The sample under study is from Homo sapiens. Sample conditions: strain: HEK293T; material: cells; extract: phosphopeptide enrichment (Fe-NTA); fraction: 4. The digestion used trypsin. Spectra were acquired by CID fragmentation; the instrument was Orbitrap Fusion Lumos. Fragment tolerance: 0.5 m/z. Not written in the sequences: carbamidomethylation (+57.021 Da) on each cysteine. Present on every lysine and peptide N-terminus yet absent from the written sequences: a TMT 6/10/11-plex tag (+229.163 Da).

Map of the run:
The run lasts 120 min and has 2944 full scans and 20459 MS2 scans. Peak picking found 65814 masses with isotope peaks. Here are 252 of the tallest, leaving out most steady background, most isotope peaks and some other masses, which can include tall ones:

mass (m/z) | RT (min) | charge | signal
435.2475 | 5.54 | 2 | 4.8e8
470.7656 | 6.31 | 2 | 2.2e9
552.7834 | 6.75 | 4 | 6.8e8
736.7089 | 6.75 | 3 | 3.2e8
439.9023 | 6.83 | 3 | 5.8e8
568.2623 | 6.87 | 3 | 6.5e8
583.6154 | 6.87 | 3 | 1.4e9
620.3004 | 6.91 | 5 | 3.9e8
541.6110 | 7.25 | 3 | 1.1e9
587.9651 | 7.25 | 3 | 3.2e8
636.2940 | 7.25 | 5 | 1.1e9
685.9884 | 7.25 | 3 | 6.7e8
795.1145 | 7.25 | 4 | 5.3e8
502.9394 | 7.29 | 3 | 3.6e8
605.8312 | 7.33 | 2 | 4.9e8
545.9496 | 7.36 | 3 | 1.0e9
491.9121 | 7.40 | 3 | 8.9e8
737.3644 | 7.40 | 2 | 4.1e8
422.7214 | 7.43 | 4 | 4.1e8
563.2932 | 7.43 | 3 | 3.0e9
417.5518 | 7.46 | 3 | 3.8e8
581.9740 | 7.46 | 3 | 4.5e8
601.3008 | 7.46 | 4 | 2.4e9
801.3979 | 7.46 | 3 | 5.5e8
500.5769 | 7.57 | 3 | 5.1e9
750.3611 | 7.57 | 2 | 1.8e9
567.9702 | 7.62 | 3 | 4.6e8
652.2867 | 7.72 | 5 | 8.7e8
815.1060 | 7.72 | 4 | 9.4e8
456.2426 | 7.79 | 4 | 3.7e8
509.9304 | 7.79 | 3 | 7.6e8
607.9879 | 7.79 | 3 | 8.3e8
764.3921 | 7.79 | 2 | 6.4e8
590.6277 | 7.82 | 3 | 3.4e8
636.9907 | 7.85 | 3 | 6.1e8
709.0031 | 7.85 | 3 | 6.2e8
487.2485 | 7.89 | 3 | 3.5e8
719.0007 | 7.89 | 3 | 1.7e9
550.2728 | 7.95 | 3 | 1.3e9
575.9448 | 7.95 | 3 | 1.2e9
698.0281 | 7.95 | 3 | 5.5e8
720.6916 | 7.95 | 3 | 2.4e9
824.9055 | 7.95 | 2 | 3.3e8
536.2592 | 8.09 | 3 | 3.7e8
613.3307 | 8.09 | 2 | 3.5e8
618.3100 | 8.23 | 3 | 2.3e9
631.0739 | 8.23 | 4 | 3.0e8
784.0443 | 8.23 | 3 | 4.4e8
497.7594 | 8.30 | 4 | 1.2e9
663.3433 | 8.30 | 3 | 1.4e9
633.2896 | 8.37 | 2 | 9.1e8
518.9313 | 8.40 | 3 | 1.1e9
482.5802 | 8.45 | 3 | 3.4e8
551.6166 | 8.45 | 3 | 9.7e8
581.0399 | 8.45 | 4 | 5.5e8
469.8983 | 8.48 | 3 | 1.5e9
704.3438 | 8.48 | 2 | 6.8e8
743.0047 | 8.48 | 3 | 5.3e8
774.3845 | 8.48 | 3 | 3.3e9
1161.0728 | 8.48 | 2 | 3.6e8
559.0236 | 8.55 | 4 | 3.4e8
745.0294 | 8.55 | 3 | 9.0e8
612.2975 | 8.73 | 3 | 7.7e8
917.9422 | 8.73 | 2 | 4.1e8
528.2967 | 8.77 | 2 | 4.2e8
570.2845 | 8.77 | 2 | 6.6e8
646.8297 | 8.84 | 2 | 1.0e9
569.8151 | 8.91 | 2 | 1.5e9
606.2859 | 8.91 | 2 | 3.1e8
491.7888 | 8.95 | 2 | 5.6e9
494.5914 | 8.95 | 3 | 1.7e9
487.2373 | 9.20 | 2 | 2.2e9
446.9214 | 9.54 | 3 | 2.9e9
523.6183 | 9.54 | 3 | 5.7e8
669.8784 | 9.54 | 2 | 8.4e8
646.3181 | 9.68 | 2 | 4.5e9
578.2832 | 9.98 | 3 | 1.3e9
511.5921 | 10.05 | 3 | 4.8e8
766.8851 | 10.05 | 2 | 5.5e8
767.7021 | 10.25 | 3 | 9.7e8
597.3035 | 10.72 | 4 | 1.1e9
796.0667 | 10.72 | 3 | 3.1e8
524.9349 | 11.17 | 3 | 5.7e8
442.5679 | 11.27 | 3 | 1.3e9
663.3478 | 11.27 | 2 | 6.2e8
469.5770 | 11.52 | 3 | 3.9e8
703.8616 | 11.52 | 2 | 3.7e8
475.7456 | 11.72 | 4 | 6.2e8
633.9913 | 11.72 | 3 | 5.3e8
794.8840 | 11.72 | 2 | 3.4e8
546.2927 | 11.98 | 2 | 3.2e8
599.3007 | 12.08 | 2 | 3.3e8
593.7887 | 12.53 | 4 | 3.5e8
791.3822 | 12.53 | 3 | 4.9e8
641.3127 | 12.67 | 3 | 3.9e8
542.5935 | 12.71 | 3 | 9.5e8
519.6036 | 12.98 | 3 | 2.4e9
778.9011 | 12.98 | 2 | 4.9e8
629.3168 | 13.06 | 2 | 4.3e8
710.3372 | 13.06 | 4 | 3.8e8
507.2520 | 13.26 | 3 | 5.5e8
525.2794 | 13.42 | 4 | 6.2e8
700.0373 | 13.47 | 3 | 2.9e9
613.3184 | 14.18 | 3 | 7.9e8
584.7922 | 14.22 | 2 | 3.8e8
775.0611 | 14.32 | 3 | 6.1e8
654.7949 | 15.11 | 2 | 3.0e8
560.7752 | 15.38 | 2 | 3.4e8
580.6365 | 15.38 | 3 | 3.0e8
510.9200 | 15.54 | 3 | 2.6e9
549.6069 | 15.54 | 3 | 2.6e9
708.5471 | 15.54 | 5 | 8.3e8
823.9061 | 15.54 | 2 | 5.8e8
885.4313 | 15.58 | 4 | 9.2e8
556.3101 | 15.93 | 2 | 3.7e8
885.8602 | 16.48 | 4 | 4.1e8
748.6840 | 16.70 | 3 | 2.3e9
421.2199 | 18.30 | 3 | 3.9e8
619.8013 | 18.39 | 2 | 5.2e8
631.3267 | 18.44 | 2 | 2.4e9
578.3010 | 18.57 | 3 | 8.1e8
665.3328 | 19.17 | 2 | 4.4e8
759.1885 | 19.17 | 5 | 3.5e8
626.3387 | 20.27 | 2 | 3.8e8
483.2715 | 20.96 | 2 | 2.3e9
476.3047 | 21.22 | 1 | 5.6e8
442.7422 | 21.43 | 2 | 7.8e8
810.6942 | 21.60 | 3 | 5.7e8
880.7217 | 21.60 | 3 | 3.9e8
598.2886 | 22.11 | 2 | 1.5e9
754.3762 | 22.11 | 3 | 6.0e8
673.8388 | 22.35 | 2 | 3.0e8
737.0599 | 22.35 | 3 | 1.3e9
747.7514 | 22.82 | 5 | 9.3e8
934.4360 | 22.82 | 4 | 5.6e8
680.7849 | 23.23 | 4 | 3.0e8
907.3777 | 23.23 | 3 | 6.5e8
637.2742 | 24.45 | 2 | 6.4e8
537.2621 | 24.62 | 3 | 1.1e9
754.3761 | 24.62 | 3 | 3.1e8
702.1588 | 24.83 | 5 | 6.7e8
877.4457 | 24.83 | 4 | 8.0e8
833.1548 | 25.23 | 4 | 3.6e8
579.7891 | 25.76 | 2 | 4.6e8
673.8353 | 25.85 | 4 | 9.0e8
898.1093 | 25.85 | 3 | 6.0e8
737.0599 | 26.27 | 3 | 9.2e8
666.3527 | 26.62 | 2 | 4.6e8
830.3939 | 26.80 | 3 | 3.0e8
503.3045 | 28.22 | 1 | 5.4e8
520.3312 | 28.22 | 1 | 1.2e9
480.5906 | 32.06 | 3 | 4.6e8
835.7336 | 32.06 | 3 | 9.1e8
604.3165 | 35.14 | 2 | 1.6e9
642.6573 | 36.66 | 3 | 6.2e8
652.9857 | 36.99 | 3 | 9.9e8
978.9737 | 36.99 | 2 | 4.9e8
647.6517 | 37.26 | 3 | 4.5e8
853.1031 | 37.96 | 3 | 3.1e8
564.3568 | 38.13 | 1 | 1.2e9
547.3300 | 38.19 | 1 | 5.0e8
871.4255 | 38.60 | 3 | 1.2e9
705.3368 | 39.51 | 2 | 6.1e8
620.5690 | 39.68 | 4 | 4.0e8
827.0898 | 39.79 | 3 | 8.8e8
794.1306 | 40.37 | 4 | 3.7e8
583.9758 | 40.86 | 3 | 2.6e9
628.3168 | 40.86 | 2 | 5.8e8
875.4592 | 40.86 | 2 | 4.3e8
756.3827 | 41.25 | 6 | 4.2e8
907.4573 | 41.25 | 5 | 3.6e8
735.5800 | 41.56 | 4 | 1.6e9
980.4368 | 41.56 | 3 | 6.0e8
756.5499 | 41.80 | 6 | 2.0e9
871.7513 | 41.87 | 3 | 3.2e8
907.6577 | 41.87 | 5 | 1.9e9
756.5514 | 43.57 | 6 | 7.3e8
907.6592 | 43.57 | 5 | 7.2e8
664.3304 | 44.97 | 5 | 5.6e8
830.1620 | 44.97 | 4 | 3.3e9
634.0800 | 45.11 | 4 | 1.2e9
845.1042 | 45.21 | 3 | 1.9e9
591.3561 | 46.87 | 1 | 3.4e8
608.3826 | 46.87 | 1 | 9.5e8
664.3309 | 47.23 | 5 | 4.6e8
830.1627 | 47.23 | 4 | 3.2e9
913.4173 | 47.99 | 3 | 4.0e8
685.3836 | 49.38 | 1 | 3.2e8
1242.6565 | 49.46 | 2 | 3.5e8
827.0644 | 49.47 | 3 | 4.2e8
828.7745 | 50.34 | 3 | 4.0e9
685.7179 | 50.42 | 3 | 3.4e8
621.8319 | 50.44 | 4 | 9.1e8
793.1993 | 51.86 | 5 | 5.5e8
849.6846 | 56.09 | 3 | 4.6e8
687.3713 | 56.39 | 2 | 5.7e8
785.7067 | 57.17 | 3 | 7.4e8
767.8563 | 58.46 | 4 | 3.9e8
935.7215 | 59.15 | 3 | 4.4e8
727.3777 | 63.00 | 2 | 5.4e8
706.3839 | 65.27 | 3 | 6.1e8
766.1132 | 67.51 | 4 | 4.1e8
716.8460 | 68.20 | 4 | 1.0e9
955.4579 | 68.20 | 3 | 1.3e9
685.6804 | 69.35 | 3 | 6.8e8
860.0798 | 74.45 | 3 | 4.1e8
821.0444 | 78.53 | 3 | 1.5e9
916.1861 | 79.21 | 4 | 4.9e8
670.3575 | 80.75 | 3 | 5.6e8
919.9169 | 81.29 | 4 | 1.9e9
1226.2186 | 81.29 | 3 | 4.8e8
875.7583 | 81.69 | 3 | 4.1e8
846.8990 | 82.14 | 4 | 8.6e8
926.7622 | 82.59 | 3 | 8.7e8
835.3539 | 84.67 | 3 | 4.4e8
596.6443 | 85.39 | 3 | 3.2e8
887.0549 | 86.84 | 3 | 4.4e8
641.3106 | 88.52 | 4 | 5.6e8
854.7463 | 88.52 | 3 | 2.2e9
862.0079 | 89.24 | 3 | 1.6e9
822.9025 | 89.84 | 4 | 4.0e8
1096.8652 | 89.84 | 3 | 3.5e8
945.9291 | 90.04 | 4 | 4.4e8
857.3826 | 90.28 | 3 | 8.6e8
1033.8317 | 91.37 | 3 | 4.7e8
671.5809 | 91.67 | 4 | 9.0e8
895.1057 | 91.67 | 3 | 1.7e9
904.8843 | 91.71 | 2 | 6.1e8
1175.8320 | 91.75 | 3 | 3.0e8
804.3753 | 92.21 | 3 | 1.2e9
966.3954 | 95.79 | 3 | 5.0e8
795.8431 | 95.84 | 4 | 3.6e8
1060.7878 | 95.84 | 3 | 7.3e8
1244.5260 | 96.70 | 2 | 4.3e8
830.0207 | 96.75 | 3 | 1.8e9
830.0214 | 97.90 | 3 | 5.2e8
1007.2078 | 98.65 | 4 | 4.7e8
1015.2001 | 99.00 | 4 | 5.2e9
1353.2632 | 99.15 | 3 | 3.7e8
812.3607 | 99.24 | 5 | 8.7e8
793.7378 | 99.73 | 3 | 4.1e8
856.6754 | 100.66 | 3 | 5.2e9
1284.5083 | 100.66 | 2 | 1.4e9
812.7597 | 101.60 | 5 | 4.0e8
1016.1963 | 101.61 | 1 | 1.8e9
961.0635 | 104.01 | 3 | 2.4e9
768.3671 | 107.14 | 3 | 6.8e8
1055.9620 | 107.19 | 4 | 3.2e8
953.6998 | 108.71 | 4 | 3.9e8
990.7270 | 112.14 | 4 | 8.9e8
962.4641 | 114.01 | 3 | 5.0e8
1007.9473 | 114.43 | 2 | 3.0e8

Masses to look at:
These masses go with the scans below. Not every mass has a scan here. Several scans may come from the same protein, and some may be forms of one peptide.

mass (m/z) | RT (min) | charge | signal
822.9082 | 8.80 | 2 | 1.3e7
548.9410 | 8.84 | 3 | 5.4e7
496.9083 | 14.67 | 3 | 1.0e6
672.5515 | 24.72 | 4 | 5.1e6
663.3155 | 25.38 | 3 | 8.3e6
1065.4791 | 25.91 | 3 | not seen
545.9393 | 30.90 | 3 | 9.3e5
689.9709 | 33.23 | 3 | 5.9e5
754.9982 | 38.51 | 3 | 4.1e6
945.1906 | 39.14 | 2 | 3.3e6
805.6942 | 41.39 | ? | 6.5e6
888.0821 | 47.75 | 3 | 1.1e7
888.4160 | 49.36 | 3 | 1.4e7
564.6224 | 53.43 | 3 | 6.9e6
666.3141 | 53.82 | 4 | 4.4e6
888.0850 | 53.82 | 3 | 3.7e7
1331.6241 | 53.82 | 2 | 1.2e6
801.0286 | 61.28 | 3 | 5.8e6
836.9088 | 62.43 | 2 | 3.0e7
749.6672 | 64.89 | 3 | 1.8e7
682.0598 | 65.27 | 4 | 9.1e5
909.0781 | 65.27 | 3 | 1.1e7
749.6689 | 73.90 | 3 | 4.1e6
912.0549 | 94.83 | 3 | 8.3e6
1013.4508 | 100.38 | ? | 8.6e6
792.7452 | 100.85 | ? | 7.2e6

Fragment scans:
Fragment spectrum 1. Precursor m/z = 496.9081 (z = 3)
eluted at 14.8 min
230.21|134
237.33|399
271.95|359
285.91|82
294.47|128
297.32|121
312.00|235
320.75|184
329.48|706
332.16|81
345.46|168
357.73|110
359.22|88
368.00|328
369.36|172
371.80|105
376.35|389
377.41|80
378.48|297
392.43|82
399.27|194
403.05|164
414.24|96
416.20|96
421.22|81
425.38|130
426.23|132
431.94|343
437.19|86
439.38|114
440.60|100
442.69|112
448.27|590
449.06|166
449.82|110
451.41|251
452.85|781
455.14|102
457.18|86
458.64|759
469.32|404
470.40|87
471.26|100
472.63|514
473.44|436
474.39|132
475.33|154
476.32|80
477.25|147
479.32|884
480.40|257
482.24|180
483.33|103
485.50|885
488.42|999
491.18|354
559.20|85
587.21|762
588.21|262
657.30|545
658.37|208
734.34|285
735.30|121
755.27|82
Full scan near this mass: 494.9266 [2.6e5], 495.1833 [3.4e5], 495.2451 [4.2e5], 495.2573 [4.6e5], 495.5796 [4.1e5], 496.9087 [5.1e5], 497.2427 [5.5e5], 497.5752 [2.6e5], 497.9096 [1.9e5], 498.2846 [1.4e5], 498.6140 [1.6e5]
Fragment annotation:
  587.21 b3
  237.33 y2^2+
  376.35 y1
  491.18 parent-18^3+
  368.00 b4^2+
  378.48 y4^2+
  734.34 b4
  588.21 b3 isotope
  425.38 b5^2+
  735.30 b4 isotope
  755.27 y4
  377.41 y1 isotope
Peptide call: DNQFDS[Phospho]PK
ID confidence: 99%

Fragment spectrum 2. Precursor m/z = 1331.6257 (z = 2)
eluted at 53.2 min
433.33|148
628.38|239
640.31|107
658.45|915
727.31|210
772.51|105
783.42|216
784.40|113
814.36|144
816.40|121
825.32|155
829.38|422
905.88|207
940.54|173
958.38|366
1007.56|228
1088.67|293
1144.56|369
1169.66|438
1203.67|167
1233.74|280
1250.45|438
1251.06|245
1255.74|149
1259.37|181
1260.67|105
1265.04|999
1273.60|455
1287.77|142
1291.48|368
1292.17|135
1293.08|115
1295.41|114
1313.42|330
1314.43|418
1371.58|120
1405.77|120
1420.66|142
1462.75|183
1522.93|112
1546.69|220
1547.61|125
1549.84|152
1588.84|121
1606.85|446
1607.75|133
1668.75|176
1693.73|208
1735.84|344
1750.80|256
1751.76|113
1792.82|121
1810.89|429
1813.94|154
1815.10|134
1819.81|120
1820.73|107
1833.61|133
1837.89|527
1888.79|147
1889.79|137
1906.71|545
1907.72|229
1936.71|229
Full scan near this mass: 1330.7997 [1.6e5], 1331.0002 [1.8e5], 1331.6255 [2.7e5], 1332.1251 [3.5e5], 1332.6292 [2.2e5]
Fragment annotation:
  658.45 y4
  1906.71 b18-98
  1837.89 y17
  1273.60 b12-98
  1606.85 y14
  829.38 y6
  1144.56 y9
  1291.48 y10
  958.38 y7 or b8-98
  1735.84 b16-98
  1750.80 y16
  628.38 b4-98
  1936.71 y18
  1907.72 b18-98 isotope
  727.31 b5-98
  1693.73 y15
  1462.75 y12
  940.54 y7-18
  825.32 b5
  1549.84 y13
  433.33 y2
  814.36 b6-98
  1420.66 b13-98
  1607.75 y14 isotope
  1833.61 b16
  1792.82 b17-98
  1819.81 y17-18
  1405.77 y11
  1371.58 b12
  1751.76 y16 isotope
  640.31 y4-18
  1820.73 y17-18 isotope
  772.51 y5
Peptide call: LSS[Phospho]EVSGSGSGNFGEEGNPQGK
ID confidence: 50%
Other possibilities: LS[Phospho]SEVSGSGSGNFGEEGNPQGK 50%

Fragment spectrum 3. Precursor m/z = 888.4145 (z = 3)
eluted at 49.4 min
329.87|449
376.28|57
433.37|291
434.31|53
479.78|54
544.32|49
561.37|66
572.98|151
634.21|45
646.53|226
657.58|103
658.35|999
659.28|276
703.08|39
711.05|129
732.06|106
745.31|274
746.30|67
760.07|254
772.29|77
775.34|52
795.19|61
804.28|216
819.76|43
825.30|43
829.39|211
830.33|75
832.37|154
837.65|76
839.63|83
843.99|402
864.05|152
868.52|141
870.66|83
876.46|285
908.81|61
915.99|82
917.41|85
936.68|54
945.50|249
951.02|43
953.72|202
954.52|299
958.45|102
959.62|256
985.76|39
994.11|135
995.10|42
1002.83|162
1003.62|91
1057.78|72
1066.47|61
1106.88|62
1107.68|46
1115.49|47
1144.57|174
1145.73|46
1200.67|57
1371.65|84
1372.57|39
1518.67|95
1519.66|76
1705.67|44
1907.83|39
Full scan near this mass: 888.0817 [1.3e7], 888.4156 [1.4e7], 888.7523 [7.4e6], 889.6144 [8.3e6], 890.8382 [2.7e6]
Fragment annotation:
  658.35 y4
  329.87 y4^2+
  843.99 b15-18^2+
  433.37 y2
  659.28 y4 isotope
  745.31 b5
  959.62 y17^2+
  760.07 b13^2+
  646.53 y10^2+
  804.28 y14^2+ or b15-98^2+
  829.39 y6
  953.72 b18-98^2+
  1144.57 y9
  1002.83 b18^2+
  832.37 b6
  572.98 y9^2+
  868.52 b16-98^2+
  994.11 b18-18^2+
  711.05 b13-98^2+
  732.06 y12^2+
  958.45 y7
  1518.67 b13
  917.41 b16^2+
  1371.65 b12
  915.99 y16^2+
  772.29 y5
  1519.66 b13 isotope
  830.33 y6 isotope
  746.30 b5 isotope
  561.37 y3
  1066.47 b20-98^2+
  1200.67 b10
  376.28 y1
  434.31 y2 isotope
  775.34 y13^2+
  1115.49 b20^2+
  1145.73 y9 isotope
  1372.57 b12 isotope
Peptide call: LSSEVSGS[Phospho]GSGNFGEEGNPQGK as its M+1 isotope
ID confidence: 65%
Other possibilities: LSSEVSGSGS[Phospho]GNFGEEGNPQGK as its M+1 isotope 25%; LSSEVS[Phospho]GSGSGNFGEEGNPQGK as its M+1 isotope 5%

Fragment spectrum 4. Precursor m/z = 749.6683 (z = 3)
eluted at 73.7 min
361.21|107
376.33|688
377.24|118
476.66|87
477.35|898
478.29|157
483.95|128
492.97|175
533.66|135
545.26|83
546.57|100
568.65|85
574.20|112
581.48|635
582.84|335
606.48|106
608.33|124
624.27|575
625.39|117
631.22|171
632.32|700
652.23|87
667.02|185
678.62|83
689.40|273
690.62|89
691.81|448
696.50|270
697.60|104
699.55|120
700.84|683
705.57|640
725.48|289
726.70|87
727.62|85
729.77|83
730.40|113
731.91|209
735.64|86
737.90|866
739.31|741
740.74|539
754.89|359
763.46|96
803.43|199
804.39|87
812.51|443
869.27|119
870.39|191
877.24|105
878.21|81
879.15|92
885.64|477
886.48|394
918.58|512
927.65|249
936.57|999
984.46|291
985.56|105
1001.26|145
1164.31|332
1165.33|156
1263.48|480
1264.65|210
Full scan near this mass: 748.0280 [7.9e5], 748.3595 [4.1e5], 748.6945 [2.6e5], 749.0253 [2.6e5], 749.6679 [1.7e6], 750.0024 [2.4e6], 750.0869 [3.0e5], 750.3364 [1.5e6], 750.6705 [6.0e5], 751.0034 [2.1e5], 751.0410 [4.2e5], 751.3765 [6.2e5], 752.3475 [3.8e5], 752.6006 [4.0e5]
Fragment annotation:
  936.57 b14^2+
  477.35 y2
  739.31 y4
  632.32 b9^2+
  376.33 y1
  624.27 y3
  1263.48 b9
  885.64 b13^2+
  812.51 b12^2+
  754.89 b11^2+
  582.84 b8^2+
  1164.31 b8
  984.46 y6
  689.40 b10^2+
  1264.65 b9 isotope
  870.39 y5
  478.29 y2 isotope
  1165.33 b8 isotope
  1001.26 b7
  377.24 y1 isotope
  625.39 y3 isotope
  985.56 y6 isotope
  763.46 b12-98^2+
  545.26 b3
Peptide call: EADS[Phospho]SSDYVNMDFTK
ID confidence: 55%
Other possibilities: EADSS[Phospho]SDYVNMDFTK 25%; EADSSS[Phospho]DYVNMDFTK 15%

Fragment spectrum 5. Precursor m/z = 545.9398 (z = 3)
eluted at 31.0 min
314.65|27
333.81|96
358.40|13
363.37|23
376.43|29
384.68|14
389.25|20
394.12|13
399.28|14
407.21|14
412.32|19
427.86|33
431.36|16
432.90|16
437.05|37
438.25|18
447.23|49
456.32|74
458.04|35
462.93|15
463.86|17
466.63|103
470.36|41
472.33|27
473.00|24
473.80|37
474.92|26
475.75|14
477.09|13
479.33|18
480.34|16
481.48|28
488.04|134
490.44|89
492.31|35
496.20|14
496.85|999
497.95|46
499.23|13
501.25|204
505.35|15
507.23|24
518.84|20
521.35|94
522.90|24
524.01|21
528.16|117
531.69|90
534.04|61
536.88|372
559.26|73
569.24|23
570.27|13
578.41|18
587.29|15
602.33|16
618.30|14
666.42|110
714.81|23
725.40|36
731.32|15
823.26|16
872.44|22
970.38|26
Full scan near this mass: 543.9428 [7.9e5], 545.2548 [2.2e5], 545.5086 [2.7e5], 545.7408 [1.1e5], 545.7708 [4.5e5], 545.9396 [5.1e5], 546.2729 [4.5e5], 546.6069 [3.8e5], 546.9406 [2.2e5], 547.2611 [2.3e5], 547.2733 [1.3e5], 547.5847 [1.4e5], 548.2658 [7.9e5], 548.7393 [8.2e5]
Fragment annotation:
  666.42 y6
  333.81 y6^2+
  531.69 y10-98^2+
  490.44 y9^2+
  559.26 b3-98
  470.36 y4
  970.38 b6
  569.24 y5
  872.44 b6-98
Peptide call: FVT[Phospho]PSEPVAHSR
ID confidence: 85%
Other possibilities: FVTPS[Phospho]EPVAHSR 5%

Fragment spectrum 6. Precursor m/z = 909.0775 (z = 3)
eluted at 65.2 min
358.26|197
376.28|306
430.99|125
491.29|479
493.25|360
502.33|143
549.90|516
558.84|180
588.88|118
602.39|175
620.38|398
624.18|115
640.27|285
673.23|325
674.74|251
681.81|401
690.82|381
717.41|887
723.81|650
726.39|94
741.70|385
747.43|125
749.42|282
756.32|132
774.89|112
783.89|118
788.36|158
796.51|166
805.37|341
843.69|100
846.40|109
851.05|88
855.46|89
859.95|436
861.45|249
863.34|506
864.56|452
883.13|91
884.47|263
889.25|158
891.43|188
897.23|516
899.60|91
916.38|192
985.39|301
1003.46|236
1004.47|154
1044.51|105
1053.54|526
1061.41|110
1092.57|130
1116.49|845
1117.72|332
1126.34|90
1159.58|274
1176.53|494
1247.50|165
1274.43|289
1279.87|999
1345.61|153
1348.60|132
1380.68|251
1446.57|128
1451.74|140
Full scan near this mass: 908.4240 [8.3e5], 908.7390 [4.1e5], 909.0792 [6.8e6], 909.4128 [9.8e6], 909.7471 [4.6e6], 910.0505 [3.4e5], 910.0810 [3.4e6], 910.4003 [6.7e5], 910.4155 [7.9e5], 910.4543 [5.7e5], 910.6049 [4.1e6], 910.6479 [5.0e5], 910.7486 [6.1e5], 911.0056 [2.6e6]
Fragment annotation:
  717.41 b11-18^2+
  1116.49 b8
  723.81 y10^2+
  1053.54 b16^2+
  863.34 y5
  1176.53 y8-98
  491.29 y2
  681.81 b10-18^2+
  620.38 y3
  690.82 b10^2+
  805.37 y11^2+
  673.23 y9^2+ or b4
  376.28 y1
  985.39 b7-18
  1274.43 y8
  640.27 b9^2+
  749.42 y4
  1159.58 y7
  1380.68 b10
  1003.46 b7
  358.26 b1
  916.38 b6
  602.39 b3
  796.51 y11-18^2+
  1247.50 y9-98
  788.36 b5
  1345.61 y9
  1451.74 b11
  756.32 y11-98^2+
  1348.60 y10-98
  1446.57 y10
  588.88 y8-98^2+
  783.89 b12^2+
  774.89 b12-18^2+
  1061.41 y7-98
  846.40 y5-17
  1044.51 b16-18^2+
  726.39 b11^2+
  883.13 b14-98^2+
Peptide call: QPFADQSLYTADS[Phospho]ENEEDK
ID confidence: 99%

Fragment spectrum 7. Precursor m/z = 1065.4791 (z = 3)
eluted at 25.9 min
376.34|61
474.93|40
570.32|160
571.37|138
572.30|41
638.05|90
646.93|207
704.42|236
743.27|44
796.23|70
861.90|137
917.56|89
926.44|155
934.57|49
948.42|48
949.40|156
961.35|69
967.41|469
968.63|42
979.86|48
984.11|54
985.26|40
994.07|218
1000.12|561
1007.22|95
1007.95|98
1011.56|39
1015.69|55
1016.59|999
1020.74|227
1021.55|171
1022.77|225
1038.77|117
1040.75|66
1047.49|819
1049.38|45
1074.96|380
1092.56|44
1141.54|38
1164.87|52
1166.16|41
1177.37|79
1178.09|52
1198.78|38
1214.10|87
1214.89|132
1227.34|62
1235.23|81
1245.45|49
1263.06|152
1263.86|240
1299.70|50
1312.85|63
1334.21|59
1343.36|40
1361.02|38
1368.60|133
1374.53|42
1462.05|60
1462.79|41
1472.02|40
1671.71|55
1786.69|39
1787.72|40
Fragment annotation:
  1074.96 b17-98^2+
  704.42 y9^2+
  646.93 y8^2+
  926.44 y13^2+
  861.90 y12^2+
  917.56 y13-18^2+
  1235.23 y18^2+
  376.34 y1
  1334.21 y20-98^2+
  984.11 y14^2+
  1164.87 y7
  1299.70 y19^2+
  1245.45 b9-98
  743.27 b5-98
  1343.36 b9
  474.93 y5^2+
  1361.02 b21-98^2+
Peptide call: LSS[Phospho]EDEEEDEAEDDQSEASGKK
ID confidence: 60%
Other possibilities: LS[Phospho]SEDEEEDEAEDDQSEASGKK 40%

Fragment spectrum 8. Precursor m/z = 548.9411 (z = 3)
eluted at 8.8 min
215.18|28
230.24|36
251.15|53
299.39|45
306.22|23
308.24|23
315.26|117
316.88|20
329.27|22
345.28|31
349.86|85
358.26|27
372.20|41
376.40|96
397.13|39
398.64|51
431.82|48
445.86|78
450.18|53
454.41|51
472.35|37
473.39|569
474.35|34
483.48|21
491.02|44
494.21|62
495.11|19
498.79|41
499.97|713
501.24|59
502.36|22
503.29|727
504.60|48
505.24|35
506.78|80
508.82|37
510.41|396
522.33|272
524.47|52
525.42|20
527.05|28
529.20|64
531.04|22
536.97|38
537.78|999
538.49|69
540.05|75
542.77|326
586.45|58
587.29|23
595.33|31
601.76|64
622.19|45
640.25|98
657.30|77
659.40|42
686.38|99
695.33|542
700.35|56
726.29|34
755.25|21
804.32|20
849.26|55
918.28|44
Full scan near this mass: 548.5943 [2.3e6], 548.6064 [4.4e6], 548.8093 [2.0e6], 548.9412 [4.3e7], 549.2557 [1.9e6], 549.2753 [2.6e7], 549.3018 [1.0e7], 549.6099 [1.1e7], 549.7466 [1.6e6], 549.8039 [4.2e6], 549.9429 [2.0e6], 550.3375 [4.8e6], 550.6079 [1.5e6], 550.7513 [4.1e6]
Against scan 1, this peptide measures about 156.10 Da heavier. Recurring here: scan 1's y1 and y4. Moved by the same mass, divided by the ion's charge: that scan's b5^2+ to 503.29 (b6^2+ here).
Fragment annotation:
  537.78 b7-98^2+
  503.29 b6^2+
  473.39 y2
  640.25 y3
  376.40 y1
  506.78 y6-18^2+
  501.24 b2
  586.45 b8-98^2+
  474.35 y2 isotope
  502.36 b2 isotope
  755.25 y4
Peptide call: RDNQFDS[Phospho]PK
ID confidence: 99%

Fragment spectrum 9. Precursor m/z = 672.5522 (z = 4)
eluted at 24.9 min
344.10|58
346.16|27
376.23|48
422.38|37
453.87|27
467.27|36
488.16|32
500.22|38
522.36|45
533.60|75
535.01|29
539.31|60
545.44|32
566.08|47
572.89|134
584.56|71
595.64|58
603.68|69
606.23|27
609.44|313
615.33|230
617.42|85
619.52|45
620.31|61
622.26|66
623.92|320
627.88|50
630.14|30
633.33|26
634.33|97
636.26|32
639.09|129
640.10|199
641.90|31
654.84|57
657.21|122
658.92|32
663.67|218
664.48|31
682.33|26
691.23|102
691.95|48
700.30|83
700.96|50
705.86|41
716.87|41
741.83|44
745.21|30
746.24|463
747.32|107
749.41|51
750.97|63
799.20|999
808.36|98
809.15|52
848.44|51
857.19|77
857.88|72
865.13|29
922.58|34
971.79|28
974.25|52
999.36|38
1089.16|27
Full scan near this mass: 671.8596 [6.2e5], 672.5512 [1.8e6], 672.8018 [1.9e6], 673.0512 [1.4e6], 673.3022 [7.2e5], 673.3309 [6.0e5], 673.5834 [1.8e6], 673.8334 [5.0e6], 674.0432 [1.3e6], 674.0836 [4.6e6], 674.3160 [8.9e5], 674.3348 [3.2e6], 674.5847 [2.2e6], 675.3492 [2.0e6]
Fragment annotation:
  746.24 b4
  572.89 y7^2+
  639.09 b9^2+
  657.21 y9-98^2+
  747.32 b4 isotope
  691.23 y15^3+
  808.36 y12-98^2+
  617.42 b3
  700.30 y10-98^2+
  750.97 y11-98^2+
  539.31 y2
  749.41 y10^2+
  376.23 y1
  705.86 y9^2+
  488.16 b2
Peptide call: EEEEPMDTSS[Phospho]VTHTEHYK
ID confidence: 70%
Other possibilities: EEEEPMDTS[Phospho]SVTHTEHYK 15%; EEEEPMDTSSVT[Phospho]HTEHYK 5%

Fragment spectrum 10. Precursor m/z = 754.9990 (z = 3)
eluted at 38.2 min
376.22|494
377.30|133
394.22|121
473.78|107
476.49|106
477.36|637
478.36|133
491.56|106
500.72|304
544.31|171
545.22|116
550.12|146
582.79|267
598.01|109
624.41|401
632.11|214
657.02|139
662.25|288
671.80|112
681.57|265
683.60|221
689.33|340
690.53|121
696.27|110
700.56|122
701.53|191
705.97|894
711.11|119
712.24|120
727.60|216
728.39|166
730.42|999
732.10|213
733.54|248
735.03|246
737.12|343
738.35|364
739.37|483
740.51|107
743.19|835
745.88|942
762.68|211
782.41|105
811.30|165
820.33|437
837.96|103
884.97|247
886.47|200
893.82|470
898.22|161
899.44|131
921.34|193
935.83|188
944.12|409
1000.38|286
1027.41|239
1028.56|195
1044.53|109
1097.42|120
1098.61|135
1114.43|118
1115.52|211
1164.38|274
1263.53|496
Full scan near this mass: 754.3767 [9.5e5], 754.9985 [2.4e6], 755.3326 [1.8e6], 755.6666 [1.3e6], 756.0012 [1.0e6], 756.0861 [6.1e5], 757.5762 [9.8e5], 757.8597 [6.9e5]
Fragment annotation:
  477.36 y2
  1263.53 b9
  376.22 y1
  739.37 y4
  893.82 b13^2+
  820.33 b12^2+
  944.12 b14^2+ or y14-18^2+
  624.41 y3
  689.33 b10^2+
  500.72 y6^2+
  1000.38 y6
  1164.38 b8
  582.79 b8^2+
  884.97 b13-18^2+
  632.11 b9^2+ or b4
  762.68 b11^2+
  886.47 y5
  921.34 b7
  811.30 b12-18^2+
  550.12 y7^2+
  377.30 y1 isotope
  478.36 y2 isotope
  671.80 y8^2+
  740.51 y4 isotope
Peptide call: EADSSSDY[Phospho]VNM[Oxidation]DFTK
ID confidence: 95%

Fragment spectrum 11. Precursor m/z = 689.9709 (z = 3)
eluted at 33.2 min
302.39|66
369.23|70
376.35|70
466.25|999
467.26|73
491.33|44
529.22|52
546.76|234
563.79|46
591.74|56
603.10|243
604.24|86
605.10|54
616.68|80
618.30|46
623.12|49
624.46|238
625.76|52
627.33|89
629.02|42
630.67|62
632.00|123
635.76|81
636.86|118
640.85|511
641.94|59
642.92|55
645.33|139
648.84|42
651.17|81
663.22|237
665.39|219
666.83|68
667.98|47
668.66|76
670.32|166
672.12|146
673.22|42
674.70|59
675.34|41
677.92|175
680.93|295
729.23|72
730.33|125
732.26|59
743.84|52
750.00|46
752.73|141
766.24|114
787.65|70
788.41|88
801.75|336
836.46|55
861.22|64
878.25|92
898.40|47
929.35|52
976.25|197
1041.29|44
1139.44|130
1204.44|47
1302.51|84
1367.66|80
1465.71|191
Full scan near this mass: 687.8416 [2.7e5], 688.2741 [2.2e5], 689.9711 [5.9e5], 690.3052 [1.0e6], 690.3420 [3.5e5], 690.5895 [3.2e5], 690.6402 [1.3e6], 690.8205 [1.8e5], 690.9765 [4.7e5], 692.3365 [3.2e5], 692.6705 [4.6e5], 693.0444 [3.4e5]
Fragment annotation:
  466.25 y4
  801.75 b10^2+
  603.10 y5 or b8-98^2+
  546.76 y8^2+
  976.25 b6
  1465.71 b9
  752.73 b10-98^2+
  1139.44 b7
  766.24 y6
  878.25 b6-98
  1302.51 b8
  1367.66 b9-98
  668.66 y10^2+
  467.26 y4 isotope
  302.39 y5^2+
  861.22 b5
  732.26 b4
  836.46 y13^2+
  929.35 y7
  898.40 b13-98^2+
  1204.44 b8-98
  1041.29 b7-98
Peptide call: S[Phospho]TAYEDYYYHPPPR
ID confidence: 50%
Other possibilities: ST[Phospho]AYEDYYYHPPPR 50%

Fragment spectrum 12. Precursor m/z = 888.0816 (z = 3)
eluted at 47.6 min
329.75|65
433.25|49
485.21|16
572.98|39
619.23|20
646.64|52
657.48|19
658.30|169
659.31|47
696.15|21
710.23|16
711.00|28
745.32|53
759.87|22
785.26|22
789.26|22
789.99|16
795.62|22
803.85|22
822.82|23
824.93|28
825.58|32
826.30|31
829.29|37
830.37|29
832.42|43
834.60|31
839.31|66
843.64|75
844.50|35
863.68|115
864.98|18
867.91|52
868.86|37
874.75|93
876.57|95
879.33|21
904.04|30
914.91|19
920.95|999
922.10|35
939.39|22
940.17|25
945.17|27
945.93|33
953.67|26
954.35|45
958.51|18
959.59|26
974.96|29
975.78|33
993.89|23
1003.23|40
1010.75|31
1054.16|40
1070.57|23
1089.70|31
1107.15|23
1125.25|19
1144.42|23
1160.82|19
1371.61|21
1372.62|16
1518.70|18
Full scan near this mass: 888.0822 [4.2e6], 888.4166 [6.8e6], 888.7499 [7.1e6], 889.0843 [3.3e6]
Fragment annotation:
  658.30 y4
  329.75 y4^2+
  745.32 b5
  433.25 y2
  659.31 y4 isotope
  832.42 b6
  945.93 b17^2+
  711.00 b13-98^2+
  959.59 y17^2+
  993.89 b18-18^2+
  759.87 b13^2+
  803.85 b15-98^2+
  1371.61 b12
  1518.70 b13
  1372.62 b12 isotope
Peptide call: LSSEVSGSGS[Phospho]GNFGEEGNPQGK
ID confidence: 65%
Other possibilities: LSSEVSGS[Phospho]GSGNFGEEGNPQGK 25%; LSSEVS[Phospho]GSGSGNFGEEGNPQGK 10%

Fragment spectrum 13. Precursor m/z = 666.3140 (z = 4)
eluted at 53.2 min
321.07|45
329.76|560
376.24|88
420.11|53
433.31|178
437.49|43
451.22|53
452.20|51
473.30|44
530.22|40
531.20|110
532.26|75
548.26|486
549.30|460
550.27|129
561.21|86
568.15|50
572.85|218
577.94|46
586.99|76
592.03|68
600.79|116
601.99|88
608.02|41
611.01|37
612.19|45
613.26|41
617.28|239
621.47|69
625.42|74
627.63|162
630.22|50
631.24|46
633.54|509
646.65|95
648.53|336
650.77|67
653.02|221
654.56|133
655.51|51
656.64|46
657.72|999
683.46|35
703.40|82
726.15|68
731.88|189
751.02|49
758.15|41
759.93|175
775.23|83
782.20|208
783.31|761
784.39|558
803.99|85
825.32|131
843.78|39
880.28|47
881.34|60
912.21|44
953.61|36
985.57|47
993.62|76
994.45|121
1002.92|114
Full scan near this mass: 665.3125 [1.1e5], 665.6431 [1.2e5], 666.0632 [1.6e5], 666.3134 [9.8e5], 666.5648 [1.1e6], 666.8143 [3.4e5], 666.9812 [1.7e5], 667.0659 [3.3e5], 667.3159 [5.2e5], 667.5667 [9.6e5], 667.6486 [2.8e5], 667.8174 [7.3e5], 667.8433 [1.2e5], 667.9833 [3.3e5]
Fragment annotation:
  329.76 y4^2+
  572.85 y9^2+
  731.88 y12^2+
  433.31 y2
  759.93 b13^2+
  825.32 b5
  1002.92 b18^2+ or b19-98^2+
  376.24 y1
  561.21 y3
  803.99 y14^2+ or b15-98^2+
  775.23 y13^2+
  703.40 y11^2+
Peptide call: LS[Phospho]SEVSGSGSGNFGEEGNPQGK
ID confidence: 40%
Other possibilities: LSS[Phospho]EVSGSGSGNFGEEGNPQGK 35%; LSSEVS[Phospho]GSGSGNFGEEGNPQGK 5%; LSSEVSGSGS[Phospho]GNFGEEGNPQGK 5%

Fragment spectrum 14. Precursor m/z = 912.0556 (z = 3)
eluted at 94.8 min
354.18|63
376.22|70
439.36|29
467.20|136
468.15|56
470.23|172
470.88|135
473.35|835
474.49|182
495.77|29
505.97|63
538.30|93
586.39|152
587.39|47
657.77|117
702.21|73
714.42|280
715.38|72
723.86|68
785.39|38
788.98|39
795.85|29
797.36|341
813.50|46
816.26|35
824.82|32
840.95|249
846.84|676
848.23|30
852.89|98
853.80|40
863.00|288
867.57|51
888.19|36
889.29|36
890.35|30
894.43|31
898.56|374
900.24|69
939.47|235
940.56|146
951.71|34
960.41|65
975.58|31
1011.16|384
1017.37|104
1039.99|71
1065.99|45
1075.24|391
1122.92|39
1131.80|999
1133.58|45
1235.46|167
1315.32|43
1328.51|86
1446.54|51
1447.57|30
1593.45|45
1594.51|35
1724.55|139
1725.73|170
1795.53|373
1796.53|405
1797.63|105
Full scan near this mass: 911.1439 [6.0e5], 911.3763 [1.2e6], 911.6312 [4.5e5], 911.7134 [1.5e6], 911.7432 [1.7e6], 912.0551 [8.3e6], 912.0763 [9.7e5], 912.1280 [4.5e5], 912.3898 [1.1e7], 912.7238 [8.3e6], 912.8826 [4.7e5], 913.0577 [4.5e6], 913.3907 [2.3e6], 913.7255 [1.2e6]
Fragment annotation:
  1131.80 b18^2+
  473.35 y2
  1796.53 b12 isotope
  1075.24 b17^2+
  1011.16 b15^2+
  898.56 b12^2+
  1795.53 b12
  797.36 b10^2+
  863.00 b11^2+
  714.42 y5
  939.47 y8
  474.49 y2 isotope
  470.23 y8^2+ or b6-98^2+
  1725.73 b11 isotope
  586.39 y3
  940.56 y8 isotope
  1724.55 b11
  715.38 y5 isotope
  376.22 y1
  505.97 y9^2+
  1446.54 b9
  587.39 y3 isotope
  1593.45 b10
  1065.99 b17-18^2+
  1315.32 b8
  785.39 y6
  889.29 b12-18^2+
  1594.51 b10 isotope
  975.58 b14^2+
  1447.57 b9 isotope
Peptide call: DNDS[Phospho]ES[Phospho]DYMFMAPGAGAIPK
ID confidence: 70%
Other possibilities: DNDS[Phospho]ESDY[Phospho]MFMAPGAGAIPK 15%; DNDSES[Phospho]DY[Phospho]MFMAPGAGAIPK 10%

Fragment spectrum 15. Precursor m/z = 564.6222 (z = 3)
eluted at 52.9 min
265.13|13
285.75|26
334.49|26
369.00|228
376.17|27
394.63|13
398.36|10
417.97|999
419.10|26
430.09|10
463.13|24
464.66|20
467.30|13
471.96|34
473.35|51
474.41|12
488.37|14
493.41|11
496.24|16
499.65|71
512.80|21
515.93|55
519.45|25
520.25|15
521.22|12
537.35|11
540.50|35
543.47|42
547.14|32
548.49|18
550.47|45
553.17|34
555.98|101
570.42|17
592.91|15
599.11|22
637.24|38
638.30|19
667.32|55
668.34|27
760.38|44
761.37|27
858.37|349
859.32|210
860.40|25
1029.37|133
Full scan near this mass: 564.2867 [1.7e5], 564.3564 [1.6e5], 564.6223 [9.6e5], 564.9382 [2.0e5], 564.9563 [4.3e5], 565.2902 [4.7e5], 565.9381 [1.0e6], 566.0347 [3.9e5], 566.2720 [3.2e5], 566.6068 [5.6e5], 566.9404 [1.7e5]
Fragment annotation:
  417.97 y5^2+
  858.37 b6
  369.00 y5-98^2+ or y4^2+
  859.32 b6 isotope
  473.35 y2
  760.38 b6-98
  376.17 y1
  761.37 b6-98 isotope
  285.75 y3^2+
  599.11 y9^2+
  512.80 b8-98^2+
  474.41 y2 isotope
Peptide call: VS[Phospho]PPPAPS[Phospho]PPK
ID confidence: 99%

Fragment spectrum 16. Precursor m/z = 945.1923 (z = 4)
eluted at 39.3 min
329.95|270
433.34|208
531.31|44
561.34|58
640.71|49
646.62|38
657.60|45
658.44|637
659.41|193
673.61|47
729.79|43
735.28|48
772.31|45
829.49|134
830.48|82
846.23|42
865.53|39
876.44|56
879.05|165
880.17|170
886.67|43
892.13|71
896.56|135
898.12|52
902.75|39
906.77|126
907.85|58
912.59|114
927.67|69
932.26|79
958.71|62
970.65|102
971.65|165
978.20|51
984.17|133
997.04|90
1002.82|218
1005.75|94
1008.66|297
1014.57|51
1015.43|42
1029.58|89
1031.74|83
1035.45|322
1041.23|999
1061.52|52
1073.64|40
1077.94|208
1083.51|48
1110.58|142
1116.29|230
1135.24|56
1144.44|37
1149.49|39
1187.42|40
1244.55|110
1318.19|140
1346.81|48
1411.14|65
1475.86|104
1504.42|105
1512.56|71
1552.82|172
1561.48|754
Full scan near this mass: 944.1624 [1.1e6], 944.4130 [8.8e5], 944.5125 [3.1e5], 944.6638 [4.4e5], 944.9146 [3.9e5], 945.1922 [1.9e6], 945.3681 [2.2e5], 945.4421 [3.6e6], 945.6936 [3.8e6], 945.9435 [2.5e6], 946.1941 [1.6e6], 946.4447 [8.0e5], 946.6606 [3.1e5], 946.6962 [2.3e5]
Fragment annotation:
  1041.23 b29^3+
  658.44 y4
  329.95 y4^2+
  1002.82 b28^3+ or b18^2+
  1077.94 b19-18^2+ or b19-17^2+
  433.34 y2
  659.41 y4 isotope
  879.05 b24^3+
  829.49 y6
  984.17 b27^3+
  906.77 y25^3+ or y16-18^2+
  1244.55 b23^2+
  830.48 y6 isotope
  958.71 y7
  561.34 y3
  1061.52 b8
  735.28 b5
  673.61 b11^2+
  772.31 y5
  531.31 b8^2+
  846.23 b24-98^3+
  1073.64 y19^2+
  1144.44 y9
Peptide call: HPAEAPNN[Deamidated]GARLSSEVSGS[Phospho]GSGNFGEEGNPQGK
ID confidence: 75%
Other possibilities: HPAEAPN[Deamidated]NGARLSSEVSGS[Phospho]GSGNFGEEGNPQGK 10%

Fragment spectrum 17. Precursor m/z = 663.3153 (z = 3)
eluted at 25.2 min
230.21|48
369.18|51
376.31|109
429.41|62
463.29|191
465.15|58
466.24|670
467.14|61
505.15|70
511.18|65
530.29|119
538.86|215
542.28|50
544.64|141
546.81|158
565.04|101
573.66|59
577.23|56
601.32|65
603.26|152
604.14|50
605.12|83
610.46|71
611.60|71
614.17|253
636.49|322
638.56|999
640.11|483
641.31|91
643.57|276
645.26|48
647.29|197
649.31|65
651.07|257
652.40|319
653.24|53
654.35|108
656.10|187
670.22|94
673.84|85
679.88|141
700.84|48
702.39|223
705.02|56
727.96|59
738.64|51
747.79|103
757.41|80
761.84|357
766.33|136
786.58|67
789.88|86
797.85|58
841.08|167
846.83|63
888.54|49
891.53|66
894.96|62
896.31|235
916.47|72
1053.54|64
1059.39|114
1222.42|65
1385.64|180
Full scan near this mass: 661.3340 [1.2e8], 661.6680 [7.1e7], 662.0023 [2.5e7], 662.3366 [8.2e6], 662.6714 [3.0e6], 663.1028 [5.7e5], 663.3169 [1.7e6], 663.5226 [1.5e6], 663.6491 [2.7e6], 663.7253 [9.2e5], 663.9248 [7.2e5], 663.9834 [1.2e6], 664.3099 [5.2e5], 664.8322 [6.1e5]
Fragment annotation:
  466.24 y4
  761.84 b10^2+
  652.40 b4
  896.31 b6
  1385.64 b9
  546.81 y8^2+
  603.26 y5
  766.33 y6
  530.29 b7^2+
  1059.39 b7
  1222.42 b8
  467.14 y4 isotope
  465.15 y7^2+
  653.24 b4 isotope
  369.18 y3
Peptide call: STAYEDYYYHPPPR
ID confidence: 99%

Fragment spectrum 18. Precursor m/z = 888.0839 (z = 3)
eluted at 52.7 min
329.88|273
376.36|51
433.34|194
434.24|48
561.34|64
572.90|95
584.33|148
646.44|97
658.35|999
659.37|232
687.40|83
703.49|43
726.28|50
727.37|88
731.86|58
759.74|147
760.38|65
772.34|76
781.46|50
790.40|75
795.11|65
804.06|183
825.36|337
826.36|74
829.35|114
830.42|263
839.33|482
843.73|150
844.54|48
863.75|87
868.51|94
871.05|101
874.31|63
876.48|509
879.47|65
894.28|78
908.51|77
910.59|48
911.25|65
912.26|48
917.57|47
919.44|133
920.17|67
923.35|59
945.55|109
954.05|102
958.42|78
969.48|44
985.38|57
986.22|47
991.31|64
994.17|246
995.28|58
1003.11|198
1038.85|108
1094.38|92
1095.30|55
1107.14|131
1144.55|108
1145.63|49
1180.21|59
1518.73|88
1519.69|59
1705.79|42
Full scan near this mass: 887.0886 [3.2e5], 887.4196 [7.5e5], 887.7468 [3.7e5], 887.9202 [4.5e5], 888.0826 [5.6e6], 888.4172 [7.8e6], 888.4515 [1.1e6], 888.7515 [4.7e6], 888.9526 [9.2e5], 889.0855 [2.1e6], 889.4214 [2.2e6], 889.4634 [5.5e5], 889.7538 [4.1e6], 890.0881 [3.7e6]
Fragment annotation:
  658.35 y4
  825.36 b5
  329.88 y4^2+
  994.17 b18-18^2+
  659.37 y4 isotope
  1003.11 b18^2+
  433.34 y2
  804.06 y14^2+ or b15-98^2+
  759.74 b13^2+
  919.44 y17^2+
  829.35 y6
  1144.55 y9
  954.05 b18-98^2+
  646.44 y10^2+
  572.90 y9^2+
  868.51 b16-98^2+
  727.37 b5-98
  1518.73 b13
  908.51 b16-18^2+
  772.34 y5
  826.36 b5 isotope
  561.34 y3
  1519.69 b13 isotope
  731.86 y12^2+
  376.36 y1
  726.28 b4
  1145.63 y9 isotope
  434.24 y2 isotope
  910.59 y17-18^2+
  917.57 b16^2+
  969.48 b7
  703.49 y11^2+
Peptide call: LS[Phospho]SEVSGSGSGNFGEEGNPQGK
ID confidence: 50%
Other possibilities: LSS[Phospho]EVSGSGSGNFGEEGNPQGK 45%

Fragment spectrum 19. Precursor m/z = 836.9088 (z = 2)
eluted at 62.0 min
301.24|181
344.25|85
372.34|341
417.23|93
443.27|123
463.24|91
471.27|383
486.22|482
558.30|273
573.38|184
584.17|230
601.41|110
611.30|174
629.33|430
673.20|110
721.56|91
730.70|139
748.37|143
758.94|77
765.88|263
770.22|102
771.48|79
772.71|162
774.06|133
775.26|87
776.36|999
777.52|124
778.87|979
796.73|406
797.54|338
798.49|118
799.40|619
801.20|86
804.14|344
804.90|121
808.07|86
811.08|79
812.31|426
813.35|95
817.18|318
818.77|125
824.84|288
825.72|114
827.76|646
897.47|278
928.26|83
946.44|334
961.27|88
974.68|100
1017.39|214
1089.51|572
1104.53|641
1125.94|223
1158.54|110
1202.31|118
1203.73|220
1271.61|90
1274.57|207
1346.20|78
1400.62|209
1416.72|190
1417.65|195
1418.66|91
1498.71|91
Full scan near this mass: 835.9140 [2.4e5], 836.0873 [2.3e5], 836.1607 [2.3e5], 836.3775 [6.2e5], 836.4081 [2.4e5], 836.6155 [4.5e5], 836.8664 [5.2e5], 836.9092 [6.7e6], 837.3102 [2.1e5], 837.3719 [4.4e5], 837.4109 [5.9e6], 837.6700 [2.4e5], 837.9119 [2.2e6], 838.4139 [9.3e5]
Fragment annotation:
  776.36 b6
  827.76 parent-18^2+
  1104.53 y10-98
  799.40 y7-98
  1089.51 b9
  486.22 y4-98
  629.33 b5
  471.27 b3
  372.34 b2
  946.44 y8-98
  897.47 y7
  558.30 b4
  584.17 y4
  1017.39 y9-98
  1400.62 b12-98
  1274.57 y12-98
  301.24 b1
  611.30 b5-18
  748.37 a6
  777.52 b6 isotope
  443.27 a3
  1158.54 b10-98
  417.23 y3
  1498.71 b12
  1271.61 b11-98
  344.25 a2
Peptide call: AAVSAFPTDS[Phospho]LER
ID confidence: 99%

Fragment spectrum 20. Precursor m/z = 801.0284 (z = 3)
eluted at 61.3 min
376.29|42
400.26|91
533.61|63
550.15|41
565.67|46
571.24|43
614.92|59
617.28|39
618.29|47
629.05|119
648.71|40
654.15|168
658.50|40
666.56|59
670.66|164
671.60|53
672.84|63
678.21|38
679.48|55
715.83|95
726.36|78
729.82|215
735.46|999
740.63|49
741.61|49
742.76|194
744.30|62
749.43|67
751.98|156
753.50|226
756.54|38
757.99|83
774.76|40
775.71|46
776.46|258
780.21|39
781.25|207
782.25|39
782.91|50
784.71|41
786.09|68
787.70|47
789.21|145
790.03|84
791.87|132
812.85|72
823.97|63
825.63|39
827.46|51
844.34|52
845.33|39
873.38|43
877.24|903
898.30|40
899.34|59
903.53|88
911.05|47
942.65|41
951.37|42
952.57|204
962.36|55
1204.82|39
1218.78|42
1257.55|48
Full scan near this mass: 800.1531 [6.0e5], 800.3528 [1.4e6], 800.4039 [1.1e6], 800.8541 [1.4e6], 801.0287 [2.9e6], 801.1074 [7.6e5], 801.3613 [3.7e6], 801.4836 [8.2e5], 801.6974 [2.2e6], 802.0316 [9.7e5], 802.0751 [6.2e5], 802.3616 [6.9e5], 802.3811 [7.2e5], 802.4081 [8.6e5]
Fragment annotation:
  776.46 y13^2+ or y14-98^2+
  952.57 b16-98^2+
  654.15 b5-98
  751.98 b5
  789.21 b12^2+
  715.83 b11^2+
  666.56 b11-98^2+
  962.36 b7
  565.67 b9-98^2+
  571.24 b4
Peptide call: GGLNT[Phospho]PLHESDFSGVT[Phospho]PQR
ID confidence: 95%

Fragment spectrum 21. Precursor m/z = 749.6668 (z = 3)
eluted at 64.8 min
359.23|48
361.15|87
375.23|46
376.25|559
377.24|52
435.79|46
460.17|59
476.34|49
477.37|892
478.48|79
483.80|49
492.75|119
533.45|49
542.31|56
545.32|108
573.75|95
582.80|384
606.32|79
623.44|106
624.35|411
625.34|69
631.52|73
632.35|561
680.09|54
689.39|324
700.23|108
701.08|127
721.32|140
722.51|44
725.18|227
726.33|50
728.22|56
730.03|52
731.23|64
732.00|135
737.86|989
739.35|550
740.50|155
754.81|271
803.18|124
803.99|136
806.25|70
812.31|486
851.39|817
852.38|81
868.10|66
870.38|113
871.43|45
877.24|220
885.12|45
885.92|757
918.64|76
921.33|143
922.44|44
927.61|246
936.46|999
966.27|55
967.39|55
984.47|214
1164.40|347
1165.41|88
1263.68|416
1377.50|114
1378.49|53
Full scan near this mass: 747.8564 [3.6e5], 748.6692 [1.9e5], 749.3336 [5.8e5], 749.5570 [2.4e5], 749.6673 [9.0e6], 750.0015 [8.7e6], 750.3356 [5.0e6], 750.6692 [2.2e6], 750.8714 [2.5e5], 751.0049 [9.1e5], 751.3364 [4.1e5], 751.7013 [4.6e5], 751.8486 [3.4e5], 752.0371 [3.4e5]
Against scan 10, the neutral mass is about 16.00 Da lighter. Shared peaks include that scan's b7, b8, b8^2+, b10^2+, y1, y2, y3 and y4. Moved by the same mass, divided by the ion's charge: that scan's b11^2+ to 754.81, b12^2+ to 812.31, b13^2+ to 885.92, y5 to 870.38, y6 to 984.47.
Fragment annotation:
  936.46 b14^2+
  477.37 y2
  885.92 b13^2+
  632.35 b9^2+ or b4
  376.25 y1
  739.35 y4
  812.31 b12^2+
  624.35 y3
  582.80 b8^2+
  1164.40 b8
  689.39 b10^2+
  754.81 b11^2+
  927.61 b14-18^2+
  984.47 y6
  740.50 y4 isotope
  921.33 b7
  721.32 y9^2+
  803.18 b12-18^2+
  492.75 y6^2+
  1377.50 b10
  870.38 y5
  545.32 b3
  623.44 b9-18^2+
  573.75 b8-18^2+
  1165.41 b8 isotope
  606.32 y3-18
  478.48 y2 isotope
  806.25 b6
  625.34 y3 isotope
  460.17 y2-17
  542.31 y7^2+
  1378.49 b10 isotope
  377.24 y1 isotope
  533.45 y7-18^2+
  435.79 y5^2+
  871.43 y5 isotope
  922.44 b7 isotope
Peptide call: EADSSSDY[Phospho]VNMDFTK
ID confidence: 95%

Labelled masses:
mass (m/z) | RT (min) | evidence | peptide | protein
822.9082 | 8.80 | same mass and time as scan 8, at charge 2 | RDNQFDS[Phospho]PK | IRS4
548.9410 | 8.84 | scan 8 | RDNQFDS[Phospho]PK | IRS4
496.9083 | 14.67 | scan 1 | DNQFDS[Phospho]PK | IRS4
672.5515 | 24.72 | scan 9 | EEEEPMDTSS[Phospho]VTHTEHYK (site uncertain) | HNRNPR
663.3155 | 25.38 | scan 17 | STAYEDYYYHPPPR | HNRNPR
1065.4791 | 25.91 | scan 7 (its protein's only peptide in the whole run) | LSS[Phospho]EDEEEDEAEDDQSEASGKK (site uncertain) | NGDN (rests on one peptide)
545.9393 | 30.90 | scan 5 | FVT[Phospho]PSEPVAHSR (site uncertain) | IRS4
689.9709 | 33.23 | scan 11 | S[Phospho]TAYEDYYYHPPPR (site uncertain) | HNRNPR
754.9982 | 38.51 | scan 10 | EADSSSDY[Phospho]VNM[Oxidation]DFTK | IRS4
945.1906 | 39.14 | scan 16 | HPAEAPNN[Deamidated]GARLSSEVSGS[Phospho]GSGNFGEEGNPQGK (uncertain) | IRS4
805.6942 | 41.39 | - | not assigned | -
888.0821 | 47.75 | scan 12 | LSSEVSGSGS[Phospho]GNFGEEGNPQGK (site uncertain) | IRS4
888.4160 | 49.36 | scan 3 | LSSEVSGS[Phospho]GSGNFGEEGNPQGK as its M+1 isotope (site uncertain) | IRS4
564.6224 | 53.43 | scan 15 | VS[Phospho]PPPAPS[Phospho]PPK | IRS4
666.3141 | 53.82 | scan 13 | LS[Phospho]SEVSGSGSGNFGEEGNPQGK (site uncertain) | IRS4
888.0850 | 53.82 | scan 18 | LS[Phospho]SEVSGSGSGNFGEEGNPQGK (site uncertain) | IRS4
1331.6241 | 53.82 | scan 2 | LSS[Phospho]EVSGSGSGNFGEEGNPQGK (site uncertain) | IRS4
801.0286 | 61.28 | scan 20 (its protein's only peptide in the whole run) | GGLNT[Phospho]PLHESDFSGVT[Phospho]PQR | CDC5L (rests on one peptide)
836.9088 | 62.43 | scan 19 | AAVSAFPTDS[Phospho]LER | IRS4
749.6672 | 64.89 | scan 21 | EADSSSDY[Phospho]VNMDFTK | IRS4
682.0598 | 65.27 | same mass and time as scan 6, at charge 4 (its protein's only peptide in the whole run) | QPFADQSLYTADS[Phospho]ENEEDK | KDM7A (rests on one peptide)
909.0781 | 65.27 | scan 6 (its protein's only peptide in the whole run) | QPFADQSLYTADS[Phospho]ENEEDK | KDM7A (rests on one peptide)
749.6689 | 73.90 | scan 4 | EADS[Phospho]SSDYVNMDFTK (site uncertain) | IRS4
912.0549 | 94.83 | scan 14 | DNDS[Phospho]ES[Phospho]DYMFMAPGAGAIPK (site uncertain) | IRS4
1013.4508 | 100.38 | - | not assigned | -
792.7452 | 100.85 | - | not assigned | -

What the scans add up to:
- Scans 1, 2, 3, 4, 5, 8, 10, 12, 13, 14, 15, 16, 18, 19 and 21: 9 peptides of Insulin receptor substrate 4 (IRS4, O14654). These scans cover residues 399-410, 445-477, 750-760, 772-791, 914-928, 1098-1110 and 1246-1254 of its 1257 residues.
- Scans 9, 11 and 17: 2 peptides of Heterogeneous nuclear ribonucleoprotein R (HNRNPR, O43390). These scans cover residues 14-31 and 428-441 of its 633 residues.